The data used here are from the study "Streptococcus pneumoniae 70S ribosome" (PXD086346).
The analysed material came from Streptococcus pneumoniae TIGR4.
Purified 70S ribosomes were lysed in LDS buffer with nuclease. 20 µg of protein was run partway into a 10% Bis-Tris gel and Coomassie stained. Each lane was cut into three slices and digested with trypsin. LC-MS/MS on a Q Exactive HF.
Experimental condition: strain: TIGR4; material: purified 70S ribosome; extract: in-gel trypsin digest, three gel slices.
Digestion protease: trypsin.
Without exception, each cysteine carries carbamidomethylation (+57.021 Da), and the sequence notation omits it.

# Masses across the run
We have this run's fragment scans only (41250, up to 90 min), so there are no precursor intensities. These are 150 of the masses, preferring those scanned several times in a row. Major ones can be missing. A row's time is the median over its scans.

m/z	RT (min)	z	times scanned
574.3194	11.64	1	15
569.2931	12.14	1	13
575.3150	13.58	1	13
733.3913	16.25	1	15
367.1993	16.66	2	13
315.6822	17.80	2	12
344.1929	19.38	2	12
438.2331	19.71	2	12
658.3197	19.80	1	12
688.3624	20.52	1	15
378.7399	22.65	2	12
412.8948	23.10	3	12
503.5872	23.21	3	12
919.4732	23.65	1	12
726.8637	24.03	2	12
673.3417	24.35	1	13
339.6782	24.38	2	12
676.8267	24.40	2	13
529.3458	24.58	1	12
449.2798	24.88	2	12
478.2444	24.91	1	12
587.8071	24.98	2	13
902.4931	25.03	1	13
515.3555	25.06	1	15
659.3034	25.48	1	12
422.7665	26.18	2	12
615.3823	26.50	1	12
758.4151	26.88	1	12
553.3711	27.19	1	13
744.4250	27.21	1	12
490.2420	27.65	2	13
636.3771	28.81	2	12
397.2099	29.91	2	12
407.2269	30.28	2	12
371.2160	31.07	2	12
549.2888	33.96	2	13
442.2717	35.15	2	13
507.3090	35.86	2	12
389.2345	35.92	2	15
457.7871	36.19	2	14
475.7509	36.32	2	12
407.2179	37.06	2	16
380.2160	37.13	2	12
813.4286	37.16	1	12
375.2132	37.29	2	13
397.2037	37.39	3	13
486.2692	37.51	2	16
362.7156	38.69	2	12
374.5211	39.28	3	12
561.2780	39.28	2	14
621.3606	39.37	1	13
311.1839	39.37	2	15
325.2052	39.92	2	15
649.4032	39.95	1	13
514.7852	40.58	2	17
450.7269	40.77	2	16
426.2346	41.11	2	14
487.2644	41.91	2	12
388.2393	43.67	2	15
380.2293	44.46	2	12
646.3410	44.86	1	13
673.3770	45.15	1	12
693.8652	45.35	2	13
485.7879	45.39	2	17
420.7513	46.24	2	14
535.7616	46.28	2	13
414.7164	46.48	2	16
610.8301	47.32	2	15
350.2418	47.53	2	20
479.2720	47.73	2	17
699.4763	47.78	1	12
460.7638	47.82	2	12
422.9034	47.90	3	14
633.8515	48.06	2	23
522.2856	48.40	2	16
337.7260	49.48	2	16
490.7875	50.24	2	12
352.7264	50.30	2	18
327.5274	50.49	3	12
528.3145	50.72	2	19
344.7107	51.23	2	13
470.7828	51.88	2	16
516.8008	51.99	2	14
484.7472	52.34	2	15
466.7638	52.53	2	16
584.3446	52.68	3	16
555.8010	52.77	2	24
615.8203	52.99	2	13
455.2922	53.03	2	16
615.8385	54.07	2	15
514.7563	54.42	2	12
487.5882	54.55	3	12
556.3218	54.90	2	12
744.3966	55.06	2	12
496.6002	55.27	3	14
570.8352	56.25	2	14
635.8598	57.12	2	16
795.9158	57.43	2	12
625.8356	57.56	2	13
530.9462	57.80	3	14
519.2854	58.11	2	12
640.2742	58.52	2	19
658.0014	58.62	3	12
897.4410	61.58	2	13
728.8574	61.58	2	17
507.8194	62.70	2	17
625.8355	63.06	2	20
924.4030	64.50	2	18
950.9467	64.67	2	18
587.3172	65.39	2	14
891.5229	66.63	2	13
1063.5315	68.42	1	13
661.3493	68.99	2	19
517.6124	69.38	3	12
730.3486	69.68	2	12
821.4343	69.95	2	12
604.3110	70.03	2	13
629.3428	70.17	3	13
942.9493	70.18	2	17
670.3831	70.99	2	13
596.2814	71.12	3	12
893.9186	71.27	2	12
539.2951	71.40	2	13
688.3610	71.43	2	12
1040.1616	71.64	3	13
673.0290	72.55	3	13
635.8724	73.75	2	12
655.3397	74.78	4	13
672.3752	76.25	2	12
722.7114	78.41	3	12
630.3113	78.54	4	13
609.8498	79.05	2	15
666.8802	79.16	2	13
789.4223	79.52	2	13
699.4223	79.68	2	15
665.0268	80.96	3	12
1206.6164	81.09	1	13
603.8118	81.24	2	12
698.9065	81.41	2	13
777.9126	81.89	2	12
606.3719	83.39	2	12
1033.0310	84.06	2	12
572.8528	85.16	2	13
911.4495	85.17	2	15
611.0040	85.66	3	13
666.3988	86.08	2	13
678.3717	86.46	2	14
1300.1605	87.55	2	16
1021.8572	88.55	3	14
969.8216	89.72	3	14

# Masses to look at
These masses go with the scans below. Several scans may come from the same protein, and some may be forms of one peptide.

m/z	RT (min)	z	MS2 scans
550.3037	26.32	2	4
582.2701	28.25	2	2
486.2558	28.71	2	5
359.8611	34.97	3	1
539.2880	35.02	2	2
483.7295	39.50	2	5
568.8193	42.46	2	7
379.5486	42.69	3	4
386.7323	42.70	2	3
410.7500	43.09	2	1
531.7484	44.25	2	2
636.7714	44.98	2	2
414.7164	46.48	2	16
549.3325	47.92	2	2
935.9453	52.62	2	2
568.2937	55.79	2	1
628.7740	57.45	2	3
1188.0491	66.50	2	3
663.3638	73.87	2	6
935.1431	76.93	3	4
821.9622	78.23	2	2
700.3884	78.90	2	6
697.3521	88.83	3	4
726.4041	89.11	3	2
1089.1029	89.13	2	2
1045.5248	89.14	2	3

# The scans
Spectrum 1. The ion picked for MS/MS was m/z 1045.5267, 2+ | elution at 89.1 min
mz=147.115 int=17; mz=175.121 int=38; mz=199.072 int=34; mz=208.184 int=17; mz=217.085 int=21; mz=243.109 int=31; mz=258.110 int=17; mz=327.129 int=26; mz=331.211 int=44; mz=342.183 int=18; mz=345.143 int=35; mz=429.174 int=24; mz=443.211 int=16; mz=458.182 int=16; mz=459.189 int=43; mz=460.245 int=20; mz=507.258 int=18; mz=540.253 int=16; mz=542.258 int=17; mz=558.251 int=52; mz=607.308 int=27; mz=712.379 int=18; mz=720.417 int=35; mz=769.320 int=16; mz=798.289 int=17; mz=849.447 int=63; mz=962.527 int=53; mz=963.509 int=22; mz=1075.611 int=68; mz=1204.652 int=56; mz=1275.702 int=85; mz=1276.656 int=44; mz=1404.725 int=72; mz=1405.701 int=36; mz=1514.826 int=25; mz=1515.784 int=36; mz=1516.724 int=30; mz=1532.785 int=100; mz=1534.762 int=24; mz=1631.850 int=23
Best match: DTQNVQEAELIELFEGVR [99%]
Annotated peaks:
mz,ion
175.12,y1
331.21,y3
460.25,y4
607.31,y5
720.42,y6
849.45,y7
962.53,y8
1075.61,y9
1204.65,y10
1275.70,y11
1404.73,y12
1532.79,y13
1631.85,y14
217.09,b2
345.14,b3
459.19,b4
558.25,b5
1515.78,y13-NH3
199.07,b2-H2O
327.13,b3-H2O
243.11,internal QN
258.11,internal QE
443.21,internal EAEL

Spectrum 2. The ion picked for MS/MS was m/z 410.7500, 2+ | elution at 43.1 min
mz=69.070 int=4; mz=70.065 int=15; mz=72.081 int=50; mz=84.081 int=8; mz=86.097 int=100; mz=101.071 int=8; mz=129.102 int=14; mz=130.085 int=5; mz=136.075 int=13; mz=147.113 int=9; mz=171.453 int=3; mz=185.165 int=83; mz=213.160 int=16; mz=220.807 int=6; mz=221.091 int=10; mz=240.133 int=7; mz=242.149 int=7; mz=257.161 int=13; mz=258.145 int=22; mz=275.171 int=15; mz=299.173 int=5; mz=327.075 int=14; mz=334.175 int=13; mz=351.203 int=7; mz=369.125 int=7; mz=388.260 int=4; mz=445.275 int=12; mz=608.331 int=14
Best match: VIYGLQK [99%]
Annotated peaks:
mz,ion
147.11,y1
275.17,y2
388.26,y3
445.28,y4
608.33,y5
213.16,b2
129.10,y1-H2O
130.09,y1-NH3
257.16,y2-H2O
258.15,y2-NH3
185.17,a2
221.09,internal YG
242.15,internal LQ
299.17,internal GLQ
334.18,internal IYG
72.08,imm(V)
84.08,imm(K-NH3)
86.10,imm(L/I)
101.07,imm(Q)
136.08,imm(Y)

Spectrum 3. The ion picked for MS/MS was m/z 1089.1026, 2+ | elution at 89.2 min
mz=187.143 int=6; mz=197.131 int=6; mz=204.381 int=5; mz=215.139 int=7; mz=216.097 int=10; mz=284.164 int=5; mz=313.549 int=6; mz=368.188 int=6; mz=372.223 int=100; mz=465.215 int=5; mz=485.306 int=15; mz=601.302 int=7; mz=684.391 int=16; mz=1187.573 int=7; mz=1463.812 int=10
Best match: ITSQQGVYLYNLIAQIPGAK [90%]
Annotated peaks:
mz,ion
372.22,y4
485.31,y5
684.39,y7
1463.81,y13
215.14,b2
197.13,b2-H2O
284.16,b3-H2O
187.14,a2
216.10,internal SQ

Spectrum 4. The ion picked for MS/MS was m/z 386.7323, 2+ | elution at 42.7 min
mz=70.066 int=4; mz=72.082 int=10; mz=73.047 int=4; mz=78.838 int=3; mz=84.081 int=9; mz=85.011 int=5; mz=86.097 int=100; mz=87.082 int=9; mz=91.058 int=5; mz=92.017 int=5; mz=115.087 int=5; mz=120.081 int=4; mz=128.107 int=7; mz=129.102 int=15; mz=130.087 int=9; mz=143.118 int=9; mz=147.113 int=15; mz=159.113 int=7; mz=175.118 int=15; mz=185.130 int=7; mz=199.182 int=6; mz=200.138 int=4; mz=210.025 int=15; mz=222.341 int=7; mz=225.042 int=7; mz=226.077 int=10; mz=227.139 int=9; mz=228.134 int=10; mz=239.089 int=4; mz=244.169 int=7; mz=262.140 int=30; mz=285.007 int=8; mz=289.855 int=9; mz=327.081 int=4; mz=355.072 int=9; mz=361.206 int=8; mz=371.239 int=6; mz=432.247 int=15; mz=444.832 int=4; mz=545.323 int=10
Best match: GGILAVDK [99%]
Annotated peaks:
mz,ion
147.11,y1
262.14,y2
361.21,y3
432.25,y4
545.32,y5
228.13,b3
129.10,y1-H2O
130.09,y1-NH3
200.14,a3
185.13,internal LA
72.08,imm(V)
84.08,imm(K-NH3)
86.10,imm(L/I)

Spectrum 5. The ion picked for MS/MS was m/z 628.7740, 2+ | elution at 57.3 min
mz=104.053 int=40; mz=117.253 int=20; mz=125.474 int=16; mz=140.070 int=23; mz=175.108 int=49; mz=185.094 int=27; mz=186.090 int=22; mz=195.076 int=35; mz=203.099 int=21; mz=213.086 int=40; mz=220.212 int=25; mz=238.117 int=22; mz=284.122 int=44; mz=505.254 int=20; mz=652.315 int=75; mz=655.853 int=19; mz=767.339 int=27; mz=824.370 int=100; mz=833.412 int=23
Best match: ETAMGDFAQMR [90%]
Annotated peaks:
mz,ion
505.25,y4
652.32,y5
767.34,y6
824.37,y7
213.09,b2-H2O
284.12,b3-H2O
203.10,a2
104.05,imm(M)

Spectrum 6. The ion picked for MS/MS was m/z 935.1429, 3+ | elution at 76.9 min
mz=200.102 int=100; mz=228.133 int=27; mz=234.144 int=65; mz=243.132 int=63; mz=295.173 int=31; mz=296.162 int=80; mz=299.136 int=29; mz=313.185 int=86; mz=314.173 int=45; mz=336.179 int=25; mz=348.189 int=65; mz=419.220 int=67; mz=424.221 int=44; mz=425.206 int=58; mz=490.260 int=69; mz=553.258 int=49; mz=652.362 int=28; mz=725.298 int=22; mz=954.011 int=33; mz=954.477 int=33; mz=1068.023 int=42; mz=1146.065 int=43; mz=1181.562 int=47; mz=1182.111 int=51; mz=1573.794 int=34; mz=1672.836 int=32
Best match: QALEAGVIDAYVSERPEALTAEAANSK [90%]
Annotated peaks:
mz,ion
234.14,y2
348.19,y3
419.22,y4
490.26,y5
1573.79,y15
1672.84,y16
1068.02,y20++
1146.07,y22++
200.10,b2
313.19,b3
295.17,b3-H2O
296.16,b3-NH3
424.22,b4-H2O
425.21,b4-NH3
553.26,b6-NH3
228.13,internal AGV
243.13,internal LE

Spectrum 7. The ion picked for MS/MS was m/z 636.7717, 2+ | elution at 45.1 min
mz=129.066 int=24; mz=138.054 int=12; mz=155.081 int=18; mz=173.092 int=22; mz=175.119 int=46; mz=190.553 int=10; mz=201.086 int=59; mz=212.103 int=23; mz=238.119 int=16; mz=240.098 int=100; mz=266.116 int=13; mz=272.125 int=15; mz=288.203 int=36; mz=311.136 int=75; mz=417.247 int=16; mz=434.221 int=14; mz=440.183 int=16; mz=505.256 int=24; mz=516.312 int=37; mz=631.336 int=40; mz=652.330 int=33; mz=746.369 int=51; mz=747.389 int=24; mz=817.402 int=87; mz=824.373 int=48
Relative to scan 5, this peptide measures about 16.00 Da heavier. Recurring here: that scan's y4, y5 and y7.
Best match: ETAM[Oxidation]GDFAQMR [99%]
Annotated peaks:
mz,ion
175.12,y1
434.22,y3
505.26,y4
652.33,y5
824.37,y7
Another precursor seems to contribute: QQAEADDVEIR, charge 2, m/z 637.30; its peaks: y2 288.20, y3 417.25, y4 516.31, y6 746.37, y7 817.40

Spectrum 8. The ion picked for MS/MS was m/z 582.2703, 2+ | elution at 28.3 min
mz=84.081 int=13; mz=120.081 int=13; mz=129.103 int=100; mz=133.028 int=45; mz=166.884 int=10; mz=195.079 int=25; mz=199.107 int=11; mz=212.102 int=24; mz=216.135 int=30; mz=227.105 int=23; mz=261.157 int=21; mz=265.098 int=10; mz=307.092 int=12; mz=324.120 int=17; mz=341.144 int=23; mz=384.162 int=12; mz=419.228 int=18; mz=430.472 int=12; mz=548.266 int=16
Best match: NPEFQEASKN [99%]
Annotated peaks:
mz,ion
261.16,y2
419.23,y4
548.27,y5
212.10,b2
341.14,b3
195.08,b2-NH3
324.12,b3-NH3
84.08,imm(K-NH3)
120.08,imm(F)

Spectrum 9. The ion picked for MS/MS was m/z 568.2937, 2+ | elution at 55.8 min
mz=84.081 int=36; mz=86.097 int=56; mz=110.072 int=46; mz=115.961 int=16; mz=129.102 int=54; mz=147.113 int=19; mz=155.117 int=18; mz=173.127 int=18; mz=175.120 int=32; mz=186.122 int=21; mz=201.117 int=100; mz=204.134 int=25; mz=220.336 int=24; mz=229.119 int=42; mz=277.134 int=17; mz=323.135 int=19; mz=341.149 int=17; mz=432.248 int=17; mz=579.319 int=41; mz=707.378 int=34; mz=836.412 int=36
Best match: DLAEQFAVSR [99%]
Annotated peaks:
mz,ion
175.12,y1
432.25,y4
579.32,y5
707.38,y6
836.41,y7
229.12,b2
86.10,imm(L/I)

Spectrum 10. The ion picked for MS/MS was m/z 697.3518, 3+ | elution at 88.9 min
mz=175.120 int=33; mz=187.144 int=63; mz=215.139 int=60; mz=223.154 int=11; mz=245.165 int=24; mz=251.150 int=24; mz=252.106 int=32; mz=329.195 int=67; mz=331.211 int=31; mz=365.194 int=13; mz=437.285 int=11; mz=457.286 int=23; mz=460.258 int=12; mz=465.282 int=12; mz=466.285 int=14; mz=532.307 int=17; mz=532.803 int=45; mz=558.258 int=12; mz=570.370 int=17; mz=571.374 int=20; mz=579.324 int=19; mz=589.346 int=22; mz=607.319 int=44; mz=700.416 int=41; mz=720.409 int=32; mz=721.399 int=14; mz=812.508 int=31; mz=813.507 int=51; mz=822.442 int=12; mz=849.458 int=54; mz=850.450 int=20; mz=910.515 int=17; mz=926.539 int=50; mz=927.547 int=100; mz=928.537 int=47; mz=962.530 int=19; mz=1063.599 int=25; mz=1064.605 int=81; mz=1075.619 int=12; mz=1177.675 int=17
The same neutral mass as scan 1, in a different charge state and at about the same time. Shared peaks include that scan's b5, y1, y3, y5, y6, y7, y8 and y9.
Best match: DTQNVQEAELIELFEGVR [99%]
Annotated peaks:
mz,ion
175.12,y1
331.21,y3
460.26,y4
607.32,y5
720.41,y6
849.46,y7
962.53,y8
1075.62,y9
558.26,b5

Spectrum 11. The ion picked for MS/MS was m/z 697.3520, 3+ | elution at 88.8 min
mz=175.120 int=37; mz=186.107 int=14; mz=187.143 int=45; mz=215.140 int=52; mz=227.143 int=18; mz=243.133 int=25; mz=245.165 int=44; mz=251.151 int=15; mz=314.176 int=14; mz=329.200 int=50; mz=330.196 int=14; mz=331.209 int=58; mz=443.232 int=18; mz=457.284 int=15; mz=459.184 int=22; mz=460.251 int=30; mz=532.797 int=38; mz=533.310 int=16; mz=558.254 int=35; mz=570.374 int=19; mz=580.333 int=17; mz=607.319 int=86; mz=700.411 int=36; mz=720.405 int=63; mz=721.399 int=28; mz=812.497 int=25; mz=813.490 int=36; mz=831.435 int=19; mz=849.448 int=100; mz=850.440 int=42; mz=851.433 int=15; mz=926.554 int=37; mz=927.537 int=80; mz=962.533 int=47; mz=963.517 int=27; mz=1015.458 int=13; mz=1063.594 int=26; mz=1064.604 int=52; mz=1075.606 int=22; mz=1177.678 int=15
Same precursor as scan 10 and at about the same time. Recurring here: that scan's b5, y1, y3, y4, y5, y6, y7 and y8.
Best match: DTQNVQEAELIELFEGVR [99%]
Annotated peaks:
mz,ion
175.12,y1
331.21,y3
460.25,y4
607.32,y5
720.41,y6
849.45,y7
962.53,y8
459.18,b4
558.25,b5
831.44,y7-H2O

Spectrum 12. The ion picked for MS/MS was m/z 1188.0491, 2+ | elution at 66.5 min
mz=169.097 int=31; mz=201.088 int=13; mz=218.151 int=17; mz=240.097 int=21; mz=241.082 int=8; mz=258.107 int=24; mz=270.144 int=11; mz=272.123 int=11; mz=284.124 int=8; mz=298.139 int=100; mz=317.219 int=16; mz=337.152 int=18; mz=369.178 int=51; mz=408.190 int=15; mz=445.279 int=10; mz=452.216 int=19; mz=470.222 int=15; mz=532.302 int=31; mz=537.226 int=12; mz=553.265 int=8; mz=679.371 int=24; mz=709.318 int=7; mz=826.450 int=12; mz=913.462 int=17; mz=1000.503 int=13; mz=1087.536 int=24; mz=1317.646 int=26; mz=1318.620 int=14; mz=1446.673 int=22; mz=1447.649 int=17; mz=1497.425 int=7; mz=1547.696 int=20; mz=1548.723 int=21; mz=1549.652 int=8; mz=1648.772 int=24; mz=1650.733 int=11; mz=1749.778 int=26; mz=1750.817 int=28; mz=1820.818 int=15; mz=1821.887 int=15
Best match: EQPAEATTTEETSSSFFSQVAK [99%]
Annotated peaks:
mz,ion
218.15,y2
317.22,y3
445.28,y4
532.30,y5
679.37,y6
826.45,y7
913.46,y8
1000.50,y9
1087.54,y10
1317.65,y12
1446.67,y13
1547.70,y14
1648.77,y15
258.11,b2
1549.65,b15
240.10,b2-H2O
241.08,b2-NH3
337.15,b3-H2O
408.19,b4-H2O
537.23,b5-H2O
709.32,b7-H2O
169.10,internal PA
201.09,internal AE
272.12,internal AEA
298.14,internal PAE
369.18,internal PAEA
470.22,internal PAEAT

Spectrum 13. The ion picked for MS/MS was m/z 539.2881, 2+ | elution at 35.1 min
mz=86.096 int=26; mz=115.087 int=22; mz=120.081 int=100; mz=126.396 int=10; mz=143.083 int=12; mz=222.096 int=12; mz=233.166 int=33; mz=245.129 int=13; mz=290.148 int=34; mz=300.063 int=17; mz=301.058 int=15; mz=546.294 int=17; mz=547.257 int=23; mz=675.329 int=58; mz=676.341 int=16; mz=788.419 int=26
Best match: AAFIEENRK [99%]
Annotated peaks:
mz,ion
546.29,y4
675.33,y5
788.42,y6
143.08,b2
290.15,b3
115.09,a2
86.10,imm(L/I)
120.08,imm(F)

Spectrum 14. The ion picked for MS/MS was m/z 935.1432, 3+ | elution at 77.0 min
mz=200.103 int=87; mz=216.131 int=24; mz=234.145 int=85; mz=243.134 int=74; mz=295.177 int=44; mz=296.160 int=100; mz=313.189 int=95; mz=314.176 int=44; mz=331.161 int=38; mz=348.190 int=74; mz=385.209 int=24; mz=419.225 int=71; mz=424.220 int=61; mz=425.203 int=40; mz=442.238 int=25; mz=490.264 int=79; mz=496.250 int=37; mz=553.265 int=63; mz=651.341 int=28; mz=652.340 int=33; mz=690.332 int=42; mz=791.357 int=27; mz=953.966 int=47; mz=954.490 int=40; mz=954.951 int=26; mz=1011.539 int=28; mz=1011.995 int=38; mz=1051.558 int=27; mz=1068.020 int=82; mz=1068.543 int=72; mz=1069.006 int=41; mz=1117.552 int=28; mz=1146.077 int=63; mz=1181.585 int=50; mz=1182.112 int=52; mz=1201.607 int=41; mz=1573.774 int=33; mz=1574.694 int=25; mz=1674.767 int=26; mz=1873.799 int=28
The same precursor as scan 6 and at about the same time. The peaks in common include that scan's b3, y2, y3, y4, y5, y15, y20++ and y22++.
Best match: QALEAGVIDAYVSERPEALTAEAANSK [99%]
Annotated peaks:
mz,ion
234.15,y2
348.19,y3
419.23,y4
490.26,y5
690.33,y7
1201.61,y12
1573.77,y15
953.97,y18++
1068.02,y20++
1117.55,y21++
1146.08,y22++
1181.59,y23++
200.10,b2
313.19,b3
442.24,b4
216.13,y2-H2O
331.16,y3-NH3
295.18,b3-H2O
296.16,b3-NH3
424.22,b4-H2O
425.20,b4-NH3
553.27,b6-NH3
651.34,b7-H2O
652.34,b7-NH3
243.13,internal LE
385.21,internal ALEA

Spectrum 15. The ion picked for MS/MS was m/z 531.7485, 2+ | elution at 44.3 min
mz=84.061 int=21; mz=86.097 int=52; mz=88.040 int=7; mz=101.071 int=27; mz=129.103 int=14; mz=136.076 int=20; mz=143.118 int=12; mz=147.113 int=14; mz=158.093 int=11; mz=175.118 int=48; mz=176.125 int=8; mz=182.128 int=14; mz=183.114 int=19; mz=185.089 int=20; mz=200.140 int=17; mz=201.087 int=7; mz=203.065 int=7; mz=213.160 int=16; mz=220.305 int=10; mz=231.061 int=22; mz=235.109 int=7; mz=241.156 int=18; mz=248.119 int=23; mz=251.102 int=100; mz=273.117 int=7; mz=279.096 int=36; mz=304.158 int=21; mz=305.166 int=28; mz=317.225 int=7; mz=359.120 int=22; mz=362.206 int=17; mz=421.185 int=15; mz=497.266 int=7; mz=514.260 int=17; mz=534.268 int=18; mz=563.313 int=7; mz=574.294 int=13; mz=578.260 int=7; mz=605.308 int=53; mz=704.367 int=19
Best match: DDQVALMDR [99%]
Annotated peaks:
mz,ion
175.12,y1
421.19,y3
534.27,y4
605.31,y5
704.37,y6
231.06,b2
359.12,b3
158.09,y1-NH3
273.12,y2-NH3
88.04,a1
203.07,a2
86.10,imm(L/I)
101.07,imm(Q)

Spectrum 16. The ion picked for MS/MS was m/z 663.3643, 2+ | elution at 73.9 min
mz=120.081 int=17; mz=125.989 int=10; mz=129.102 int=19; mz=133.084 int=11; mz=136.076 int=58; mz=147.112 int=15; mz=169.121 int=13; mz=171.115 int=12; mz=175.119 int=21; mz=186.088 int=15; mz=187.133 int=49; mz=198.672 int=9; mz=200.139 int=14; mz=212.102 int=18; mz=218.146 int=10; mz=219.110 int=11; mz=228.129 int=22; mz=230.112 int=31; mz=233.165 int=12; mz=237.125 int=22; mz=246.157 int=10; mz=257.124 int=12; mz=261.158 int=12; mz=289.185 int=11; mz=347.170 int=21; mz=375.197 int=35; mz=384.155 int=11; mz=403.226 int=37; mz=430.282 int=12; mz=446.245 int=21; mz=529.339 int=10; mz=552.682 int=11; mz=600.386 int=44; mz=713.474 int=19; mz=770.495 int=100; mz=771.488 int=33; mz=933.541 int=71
Best match: GATYYGIAVALAR [99%]
Annotated peaks:
mz,ion
175.12,y1
246.16,y2
430.28,y4
529.34,y5
600.39,y6
713.47,y7
770.50,y8
933.54,y9
230.11,b3
212.10,b3-H2O
171.12,internal GI
384.16,internal YYG
136.08,imm(Y)

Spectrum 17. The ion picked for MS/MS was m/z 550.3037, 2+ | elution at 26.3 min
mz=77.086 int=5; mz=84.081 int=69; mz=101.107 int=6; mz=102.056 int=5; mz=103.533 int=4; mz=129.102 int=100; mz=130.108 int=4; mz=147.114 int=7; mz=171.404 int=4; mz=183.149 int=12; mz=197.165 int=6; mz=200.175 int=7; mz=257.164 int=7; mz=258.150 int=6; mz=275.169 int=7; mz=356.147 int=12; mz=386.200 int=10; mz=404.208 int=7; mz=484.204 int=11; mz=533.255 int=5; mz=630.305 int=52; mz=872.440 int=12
Best match: KVIEPEEQK [99%]
Annotated peaks:
mz,ion
147.11,y1
275.17,y2
404.21,y3
533.26,y4
630.31,y5
872.44,y7
129.10,y1-H2O
386.20,y3-H2O
101.11,a1
200.18,a2
356.15,internal EPE
484.20,internal PEEQ
84.08,imm(K-NH3)
102.06,imm(E)

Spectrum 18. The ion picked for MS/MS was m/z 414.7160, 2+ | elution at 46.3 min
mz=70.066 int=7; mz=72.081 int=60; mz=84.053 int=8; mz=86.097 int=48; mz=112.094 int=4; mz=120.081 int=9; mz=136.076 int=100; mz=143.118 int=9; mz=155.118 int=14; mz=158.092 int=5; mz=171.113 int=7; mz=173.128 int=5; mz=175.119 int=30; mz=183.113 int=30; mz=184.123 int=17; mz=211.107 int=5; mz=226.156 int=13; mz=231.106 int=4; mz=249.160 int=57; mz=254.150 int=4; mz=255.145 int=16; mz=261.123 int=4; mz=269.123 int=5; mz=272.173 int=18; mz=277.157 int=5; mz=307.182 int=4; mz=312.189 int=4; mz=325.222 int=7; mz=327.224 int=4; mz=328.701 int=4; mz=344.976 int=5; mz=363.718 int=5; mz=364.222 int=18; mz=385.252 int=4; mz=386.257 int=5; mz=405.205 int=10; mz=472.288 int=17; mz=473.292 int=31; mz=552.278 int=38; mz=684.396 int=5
Best match: unknown

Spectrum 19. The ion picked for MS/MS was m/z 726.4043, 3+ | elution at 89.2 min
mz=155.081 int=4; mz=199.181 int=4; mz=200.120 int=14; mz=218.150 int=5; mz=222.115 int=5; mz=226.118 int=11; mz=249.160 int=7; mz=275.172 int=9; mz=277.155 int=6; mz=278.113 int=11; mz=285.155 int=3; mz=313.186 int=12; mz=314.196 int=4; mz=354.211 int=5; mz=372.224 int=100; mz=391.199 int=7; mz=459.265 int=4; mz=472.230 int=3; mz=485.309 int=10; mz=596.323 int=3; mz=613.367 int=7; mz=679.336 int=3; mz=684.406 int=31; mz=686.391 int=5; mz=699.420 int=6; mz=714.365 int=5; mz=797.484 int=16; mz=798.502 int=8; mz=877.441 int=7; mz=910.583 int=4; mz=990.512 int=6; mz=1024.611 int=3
Same neutral mass as scan 3, at another charge and at about the same time. Recurring here: that scan's y4, y5 and y7.
Best match: ITSQQGVYLYNLIAQIPGAK [99%]
Annotated peaks:
mz,ion
218.15,y2
275.17,y3
372.22,y4
485.31,y5
613.37,y6
684.41,y7
797.48,y8
910.58,y9
1024.61,y10
877.44,b8
990.51,b9
354.21,y4-H2O
155.08,internal PG
226.12,internal PGA
249.16,internal YL-CO
277.16,internal YL
278.11,internal YN
285.16,internal QGV
313.19,internal IAQ
391.20,internal LYN

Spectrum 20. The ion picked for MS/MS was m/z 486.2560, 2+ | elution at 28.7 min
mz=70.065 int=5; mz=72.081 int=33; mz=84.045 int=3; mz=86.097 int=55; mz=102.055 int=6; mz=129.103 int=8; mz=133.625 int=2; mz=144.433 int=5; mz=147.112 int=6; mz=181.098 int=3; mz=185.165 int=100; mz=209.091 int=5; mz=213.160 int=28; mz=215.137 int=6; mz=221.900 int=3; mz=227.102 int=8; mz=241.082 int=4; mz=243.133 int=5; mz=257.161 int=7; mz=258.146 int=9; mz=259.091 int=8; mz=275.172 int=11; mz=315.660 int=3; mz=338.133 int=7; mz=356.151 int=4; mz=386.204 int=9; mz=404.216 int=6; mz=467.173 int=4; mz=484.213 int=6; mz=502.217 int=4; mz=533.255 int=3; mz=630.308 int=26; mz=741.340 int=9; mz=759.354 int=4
Against scan 17, the neutral mass is about 128.10 Da lighter. Shared peaks include scan 17's y1, y2, y3, y4 and y5.
Best match: VIEPEEQK [99%]
Annotated peaks:
mz,ion
147.11,y1
275.17,y2
404.22,y3
533.26,y4
630.31,y5
315.66,y5++
759.35,y6
213.16,b2
129.10,y1-H2O
257.16,y2-H2O
258.15,y2-NH3
386.20,y3-H2O
741.34,y6-H2O
185.17,a2
209.09,internal EP-H2O
227.10,internal EP
241.08,internal EE-H2O
243.13,internal IE
259.09,internal EE
70.07,imm(P)
72.08,imm(V)
84.05,imm(E-H2O)
86.10,imm(L/I)
102.06,imm(E)

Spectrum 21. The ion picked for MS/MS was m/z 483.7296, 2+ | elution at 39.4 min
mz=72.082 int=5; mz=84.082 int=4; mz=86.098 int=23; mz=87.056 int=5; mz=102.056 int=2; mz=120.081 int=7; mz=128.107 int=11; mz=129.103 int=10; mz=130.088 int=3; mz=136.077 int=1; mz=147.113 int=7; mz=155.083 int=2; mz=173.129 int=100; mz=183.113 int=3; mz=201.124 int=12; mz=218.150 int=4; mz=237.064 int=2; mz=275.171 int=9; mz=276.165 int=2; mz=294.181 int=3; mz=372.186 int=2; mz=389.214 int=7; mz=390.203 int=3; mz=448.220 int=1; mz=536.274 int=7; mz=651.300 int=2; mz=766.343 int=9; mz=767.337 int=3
Best match: SLDDFNGAK [99%]
Annotated peaks:
mz,ion
147.11,y1
218.15,y2
275.17,y3
389.21,y4
536.27,y5
651.30,y6
766.34,y7
201.12,b2
129.10,y1-H2O
130.09,y1-NH3
372.19,y4-NH3
183.11,b2-H2O
173.13,a2
84.08,imm(K-NH3)
86.10,imm(L/I)
87.06,imm(N)
120.08,imm(F)

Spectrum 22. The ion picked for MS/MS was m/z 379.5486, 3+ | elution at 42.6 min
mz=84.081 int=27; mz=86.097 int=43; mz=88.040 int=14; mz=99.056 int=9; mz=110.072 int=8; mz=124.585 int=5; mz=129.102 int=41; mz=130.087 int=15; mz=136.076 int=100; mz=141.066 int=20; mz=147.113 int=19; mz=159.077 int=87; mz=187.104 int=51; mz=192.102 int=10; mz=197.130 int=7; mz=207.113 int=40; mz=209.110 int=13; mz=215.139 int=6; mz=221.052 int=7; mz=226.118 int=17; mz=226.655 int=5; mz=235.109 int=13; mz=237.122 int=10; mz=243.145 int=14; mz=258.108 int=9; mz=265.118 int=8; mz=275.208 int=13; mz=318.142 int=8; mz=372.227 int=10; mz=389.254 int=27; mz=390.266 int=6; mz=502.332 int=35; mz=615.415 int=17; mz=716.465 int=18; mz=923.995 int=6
Best match: DAAYTIINKK [99%]
Annotated peaks:
mz,ion
147.11,y1
275.21,y2
389.25,y3
502.33,y4
615.42,y5
716.47,y6
258.11,b3
129.10,y1-H2O
130.09,y1-NH3
372.23,y3-NH3
88.04,a1
159.08,a2
197.13,internal TI-H2O
207.11,internal AY-CO
215.14,internal TI
235.11,internal AY
237.12,internal YT-CO
243.15,internal NK
265.12,internal YT
84.08,imm(K-NH3)
86.10,imm(L/I)
136.08,imm(Y)

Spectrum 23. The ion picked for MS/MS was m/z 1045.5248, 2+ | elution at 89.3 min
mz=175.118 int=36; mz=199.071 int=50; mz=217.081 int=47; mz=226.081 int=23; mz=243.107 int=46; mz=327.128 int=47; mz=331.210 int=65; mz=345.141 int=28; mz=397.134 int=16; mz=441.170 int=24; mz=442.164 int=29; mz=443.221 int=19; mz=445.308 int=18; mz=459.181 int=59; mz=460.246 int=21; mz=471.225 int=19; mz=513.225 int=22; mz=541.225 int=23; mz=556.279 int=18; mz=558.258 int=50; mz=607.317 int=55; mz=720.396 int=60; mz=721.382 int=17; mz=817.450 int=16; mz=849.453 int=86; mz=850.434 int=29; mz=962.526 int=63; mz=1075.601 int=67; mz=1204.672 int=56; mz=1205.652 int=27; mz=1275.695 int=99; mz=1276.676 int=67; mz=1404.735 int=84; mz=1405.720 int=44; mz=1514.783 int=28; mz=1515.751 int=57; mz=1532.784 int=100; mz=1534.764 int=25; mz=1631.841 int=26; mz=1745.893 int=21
The same neutral mass as scan 11, in a different charge state and at about the same time. Recurring here: that scan's b5, y1, y3, y4, y5, y6, y7 and y8.
Best match: DTQNVQEAELIELFEGVR [99%]
Annotated peaks:
mz,ion
175.12,y1
331.21,y3
460.25,y4
607.32,y5
720.40,y6
849.45,y7
962.53,y8
1075.60,y9
1204.67,y10
1275.70,y11
1404.74,y12
1532.78,y13
1631.84,y14
1745.89,y15
217.08,b2
345.14,b3
459.18,b4
558.26,b5
443.22,y4-NH3
1514.78,y13-H2O
1515.75,y13-NH3
199.07,b2-H2O
327.13,b3-H2O
441.17,b4-H2O
442.16,b4-NH3
541.23,b5-NH3
243.11,internal QN

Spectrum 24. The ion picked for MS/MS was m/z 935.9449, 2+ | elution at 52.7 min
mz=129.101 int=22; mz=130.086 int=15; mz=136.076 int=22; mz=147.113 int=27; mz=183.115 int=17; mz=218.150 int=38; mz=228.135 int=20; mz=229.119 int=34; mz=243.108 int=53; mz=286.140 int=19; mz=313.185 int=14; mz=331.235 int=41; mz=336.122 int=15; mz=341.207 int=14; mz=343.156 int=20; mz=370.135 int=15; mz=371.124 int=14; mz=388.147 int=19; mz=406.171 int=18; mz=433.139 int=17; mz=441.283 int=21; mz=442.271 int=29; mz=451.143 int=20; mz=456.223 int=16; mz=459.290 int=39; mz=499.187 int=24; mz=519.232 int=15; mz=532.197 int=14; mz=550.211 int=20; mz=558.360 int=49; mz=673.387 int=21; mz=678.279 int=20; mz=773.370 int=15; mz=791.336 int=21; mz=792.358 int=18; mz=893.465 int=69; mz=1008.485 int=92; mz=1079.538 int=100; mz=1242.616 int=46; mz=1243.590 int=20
Best match: IDGTNQYAN[Deamidated]GYDVQIAK [99%]
Annotated peaks:
mz,ion
147.11,y1
218.15,y2
331.24,y3
459.29,y4
558.36,y5
673.39,y6
893.47,y8
1008.49,y9
1079.54,y10
1242.62,y11
229.12,b2
286.14,b3
792.36,b7
129.10,y1-H2O
130.09,y1-NH3
441.28,y4-H2O
442.27,y4-NH3
228.14,internal VQ
243.11,internal NQ
313.19,internal QIA
336.12,internal N[Deamidated]GY
388.15,internal DGTN
406.17,internal NQY
451.14,internal N[Deamidated]GYD
136.08,imm(Y)

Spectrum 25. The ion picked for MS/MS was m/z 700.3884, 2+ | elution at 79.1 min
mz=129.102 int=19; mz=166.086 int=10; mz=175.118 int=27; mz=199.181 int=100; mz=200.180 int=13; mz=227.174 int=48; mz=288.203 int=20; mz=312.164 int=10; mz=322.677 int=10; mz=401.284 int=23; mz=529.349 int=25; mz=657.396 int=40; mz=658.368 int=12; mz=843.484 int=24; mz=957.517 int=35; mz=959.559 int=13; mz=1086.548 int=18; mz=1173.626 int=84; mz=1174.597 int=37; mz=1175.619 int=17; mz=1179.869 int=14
Best match: ILSENWQQLLR [99%]
Annotated peaks:
mz,ion
175.12,y1
288.20,y2
401.28,y3
529.35,y4
657.40,y5
843.48,y6
957.52,y7
1086.55,y8
227.17,b2
199.18,a2

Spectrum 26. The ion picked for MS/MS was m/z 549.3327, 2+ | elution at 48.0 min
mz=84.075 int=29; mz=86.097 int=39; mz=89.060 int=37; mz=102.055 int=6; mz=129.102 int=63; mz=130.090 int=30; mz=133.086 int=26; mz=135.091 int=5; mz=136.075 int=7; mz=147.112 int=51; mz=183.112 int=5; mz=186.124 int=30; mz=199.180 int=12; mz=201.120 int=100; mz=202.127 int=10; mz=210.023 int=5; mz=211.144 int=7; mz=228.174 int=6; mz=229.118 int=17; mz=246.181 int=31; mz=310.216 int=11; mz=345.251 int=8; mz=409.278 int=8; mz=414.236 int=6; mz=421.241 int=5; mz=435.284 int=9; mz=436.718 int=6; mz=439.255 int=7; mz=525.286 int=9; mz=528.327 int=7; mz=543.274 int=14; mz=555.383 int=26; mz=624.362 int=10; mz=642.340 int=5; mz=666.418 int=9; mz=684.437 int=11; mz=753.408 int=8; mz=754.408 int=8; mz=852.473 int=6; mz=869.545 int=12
Best match: DLGKEPLVVK [99%]
Annotated peaks:
mz,ion
147.11,y1
246.18,y2
345.25,y3
555.38,y5
684.44,y6
869.55,y8
435.28,y8++
229.12,b2
414.24,b4
543.27,b5
753.41,b7
852.47,b8
129.10,y1-H2O
666.42,y6-H2O
201.12,a2
186.12,internal GK
211.14,internal PL
409.28,internal PLVV
439.26,internal EPLV
86.10,imm(L/I)
102.06,imm(E)

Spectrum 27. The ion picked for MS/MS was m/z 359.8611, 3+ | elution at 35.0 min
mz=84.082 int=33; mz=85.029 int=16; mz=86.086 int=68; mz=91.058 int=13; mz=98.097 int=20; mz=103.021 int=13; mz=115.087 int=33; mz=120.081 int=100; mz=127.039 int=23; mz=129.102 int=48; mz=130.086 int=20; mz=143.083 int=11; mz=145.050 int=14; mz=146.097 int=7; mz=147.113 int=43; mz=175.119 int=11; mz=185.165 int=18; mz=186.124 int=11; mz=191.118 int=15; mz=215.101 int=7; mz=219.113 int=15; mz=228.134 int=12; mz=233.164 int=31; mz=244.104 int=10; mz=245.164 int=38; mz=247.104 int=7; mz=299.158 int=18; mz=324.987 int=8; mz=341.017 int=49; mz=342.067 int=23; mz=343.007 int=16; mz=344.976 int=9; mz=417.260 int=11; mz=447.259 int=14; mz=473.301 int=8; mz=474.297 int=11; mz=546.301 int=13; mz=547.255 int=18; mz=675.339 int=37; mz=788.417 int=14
The same neutral mass as scan 13, at another charge and at about the same time. Recurring here: that scan's b2, y4, y5 and y6.
Best match: AAFIEENRK [99%]
Annotated peaks:
mz,ion
147.11,y1
417.26,y3
546.30,y4
675.34,y5
788.42,y6
143.08,b2
129.10,y1-H2O
130.09,y1-NH3
115.09,a2
84.08,imm(K-NH3)
120.08,imm(F)

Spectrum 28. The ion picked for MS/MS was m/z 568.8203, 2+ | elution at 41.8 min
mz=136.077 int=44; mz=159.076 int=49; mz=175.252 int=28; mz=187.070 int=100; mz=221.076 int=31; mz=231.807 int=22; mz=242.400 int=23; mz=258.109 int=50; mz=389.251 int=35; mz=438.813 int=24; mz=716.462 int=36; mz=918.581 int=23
The same neutral mass as scan 22, in a different charge state. The peaks in common include scan 22's b3, y3 and y6.
Best match: DAAYTIINKK [90%]
Annotated peaks:
mz,ion
389.25,y3
716.46,y6
187.07,b2
258.11,b3
159.08,a2
136.08,imm(Y)

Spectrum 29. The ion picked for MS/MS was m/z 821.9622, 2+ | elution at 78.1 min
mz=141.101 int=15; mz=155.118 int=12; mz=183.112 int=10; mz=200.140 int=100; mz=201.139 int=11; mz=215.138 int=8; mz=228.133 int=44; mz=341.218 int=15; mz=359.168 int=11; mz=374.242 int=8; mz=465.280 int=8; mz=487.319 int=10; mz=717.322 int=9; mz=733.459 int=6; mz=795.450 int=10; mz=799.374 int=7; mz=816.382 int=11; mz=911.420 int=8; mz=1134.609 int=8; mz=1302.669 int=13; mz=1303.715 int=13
Best match: NILPATGNEFVINIK [90%]
Annotated peaks:
mz,ion
374.24,y3
487.32,y4
733.46,y6
1134.61,y10
228.13,b2
341.22,b3
200.14,a2

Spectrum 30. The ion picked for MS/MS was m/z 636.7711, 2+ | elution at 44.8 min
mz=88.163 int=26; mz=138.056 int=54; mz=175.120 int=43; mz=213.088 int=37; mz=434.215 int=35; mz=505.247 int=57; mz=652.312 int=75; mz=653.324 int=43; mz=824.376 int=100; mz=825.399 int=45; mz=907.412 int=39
The same precursor as scan 7 and at about the same time. Shared peaks include that scan's y1, y3, y4 and y7.
Best match: ETAM[Oxidation]GDFAQMR [99%]
Annotated peaks:
mz,ion
175.12,y1
434.22,y3
505.25,y4
652.31,y5
824.38,y7
213.09,b2-H2O

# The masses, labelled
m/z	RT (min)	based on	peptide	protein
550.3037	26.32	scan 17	KVIEPEEQK	DUF3042 domain-containing protein (A0A0H2UP36)
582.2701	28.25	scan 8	NPEFQEASKN	ldh
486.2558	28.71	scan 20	VIEPEEQK	DUF3042 domain-containing protein (A0A0H2UP36)
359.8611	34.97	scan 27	AAFIEENRK	DUF3042 domain-containing protein (A0A0H2UP36)
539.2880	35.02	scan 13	AAFIEENRK	DUF3042 domain-containing protein (A0A0H2UP36)
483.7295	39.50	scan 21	SLDDFNGAK	Amino acid ABC transporter, amino acid-binding protein/permease protein (A0A0H2UNP9)
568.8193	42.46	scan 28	DAAYTIINKK	ldh
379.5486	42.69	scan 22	DAAYTIINKK	ldh
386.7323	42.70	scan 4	GGILAVDK	Amino acid ABC transporter, amino acid-binding protein/permease protein (A0A0H2UNP9)
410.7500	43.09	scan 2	VIYGLQK	Amino acid ABC transporter, amino acid-binding protein/permease protein (A0A0H2UNP9)
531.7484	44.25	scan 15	DDQVALMDR	Amino acid ABC transporter, amino acid-binding protein/permease protein (A0A0H2UNP9)
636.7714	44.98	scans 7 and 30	ETAM[Oxidation]GDFAQMR	Amino acid ABC transporter, amino acid-binding protein/permease protein (A0A0H2UNP9)
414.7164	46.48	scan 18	unknown	-
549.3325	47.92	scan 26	DLGKEPLVVK	Amino acid ABC transporter, amino acid-binding protein/permease protein (A0A0H2UNP9)
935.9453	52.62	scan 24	IDGTNQYAN[Deamidated]GYDVQIAK	Amino acid ABC transporter, amino acid-binding protein/permease protein (A0A0H2UNP9)
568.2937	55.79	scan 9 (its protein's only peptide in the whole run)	DLAEQFAVSR	Transcriptional regulator, GntR family (A0A0H2UQX2) (rests on one peptide)
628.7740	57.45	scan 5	ETAMGDFAQMR	Amino acid ABC transporter, amino acid-binding protein/permease protein (A0A0H2UNP9)
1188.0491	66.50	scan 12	EQPAEATTTEETSSSFFSQVAK	Amino acid ABC transporter, amino acid-binding protein/permease protein (A0A0H2UNP9)
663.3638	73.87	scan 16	GATYYGIAVALAR	ldh
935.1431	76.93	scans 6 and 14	QALEAGVIDAYVSERPEALTAEAANSK	Amino acid ABC transporter, amino acid-binding protein/permease protein (A0A0H2UNP9)
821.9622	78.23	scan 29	NILPATGNEFVINIK	Amino acid ABC transporter, amino acid-binding protein/permease protein (A0A0H2UNP9)
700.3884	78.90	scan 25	ILSENWQQLLR	Amino acid ABC transporter, amino acid-binding protein/permease protein (A0A0H2UNP9)
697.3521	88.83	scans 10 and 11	DTQNVQEAELIELFEGVR	ldh
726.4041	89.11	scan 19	ITSQQGVYLYNLIAQIPGAK	Amino acid ABC transporter, amino acid-binding protein/permease protein (A0A0H2UNP9)
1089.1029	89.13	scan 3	ITSQQGVYLYNLIAQIPGAK	Amino acid ABC transporter, amino acid-binding protein/permease protein (A0A0H2UNP9)
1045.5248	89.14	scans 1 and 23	DTQNVQEAELIELFEGVR	ldh

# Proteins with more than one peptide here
- Scans 1, 8, 10, 11, 16, 22, 23 and 28: 4 peptides of L-lactate dehydrogenase (ldh, P0A3M9). These scans cover residues 205-245 and 319-328 of its 328 residues.
- Scans 2, 3, 4, 5, 6, 7, 12, 14, 15, 19, 21, 24, 25, 26, 29 and 30: 12 peptides of Amino acid ABC transporter, amino acid-binding protein/permease protein (SP_0453, A0A0H2UNP9). These scans cover residues 53-69, 74-83, 141-169, 171-208, 251-259, 263-295, 331-337, 398-405 and 433-447 of its 521 residues.
- Scans 13, 17, 20 and 27: 3 peptides of DUF3042 domain-containing protein (SP_0670, A0A0H2UP36). These scans cover residues 30-47 of its 56 residues.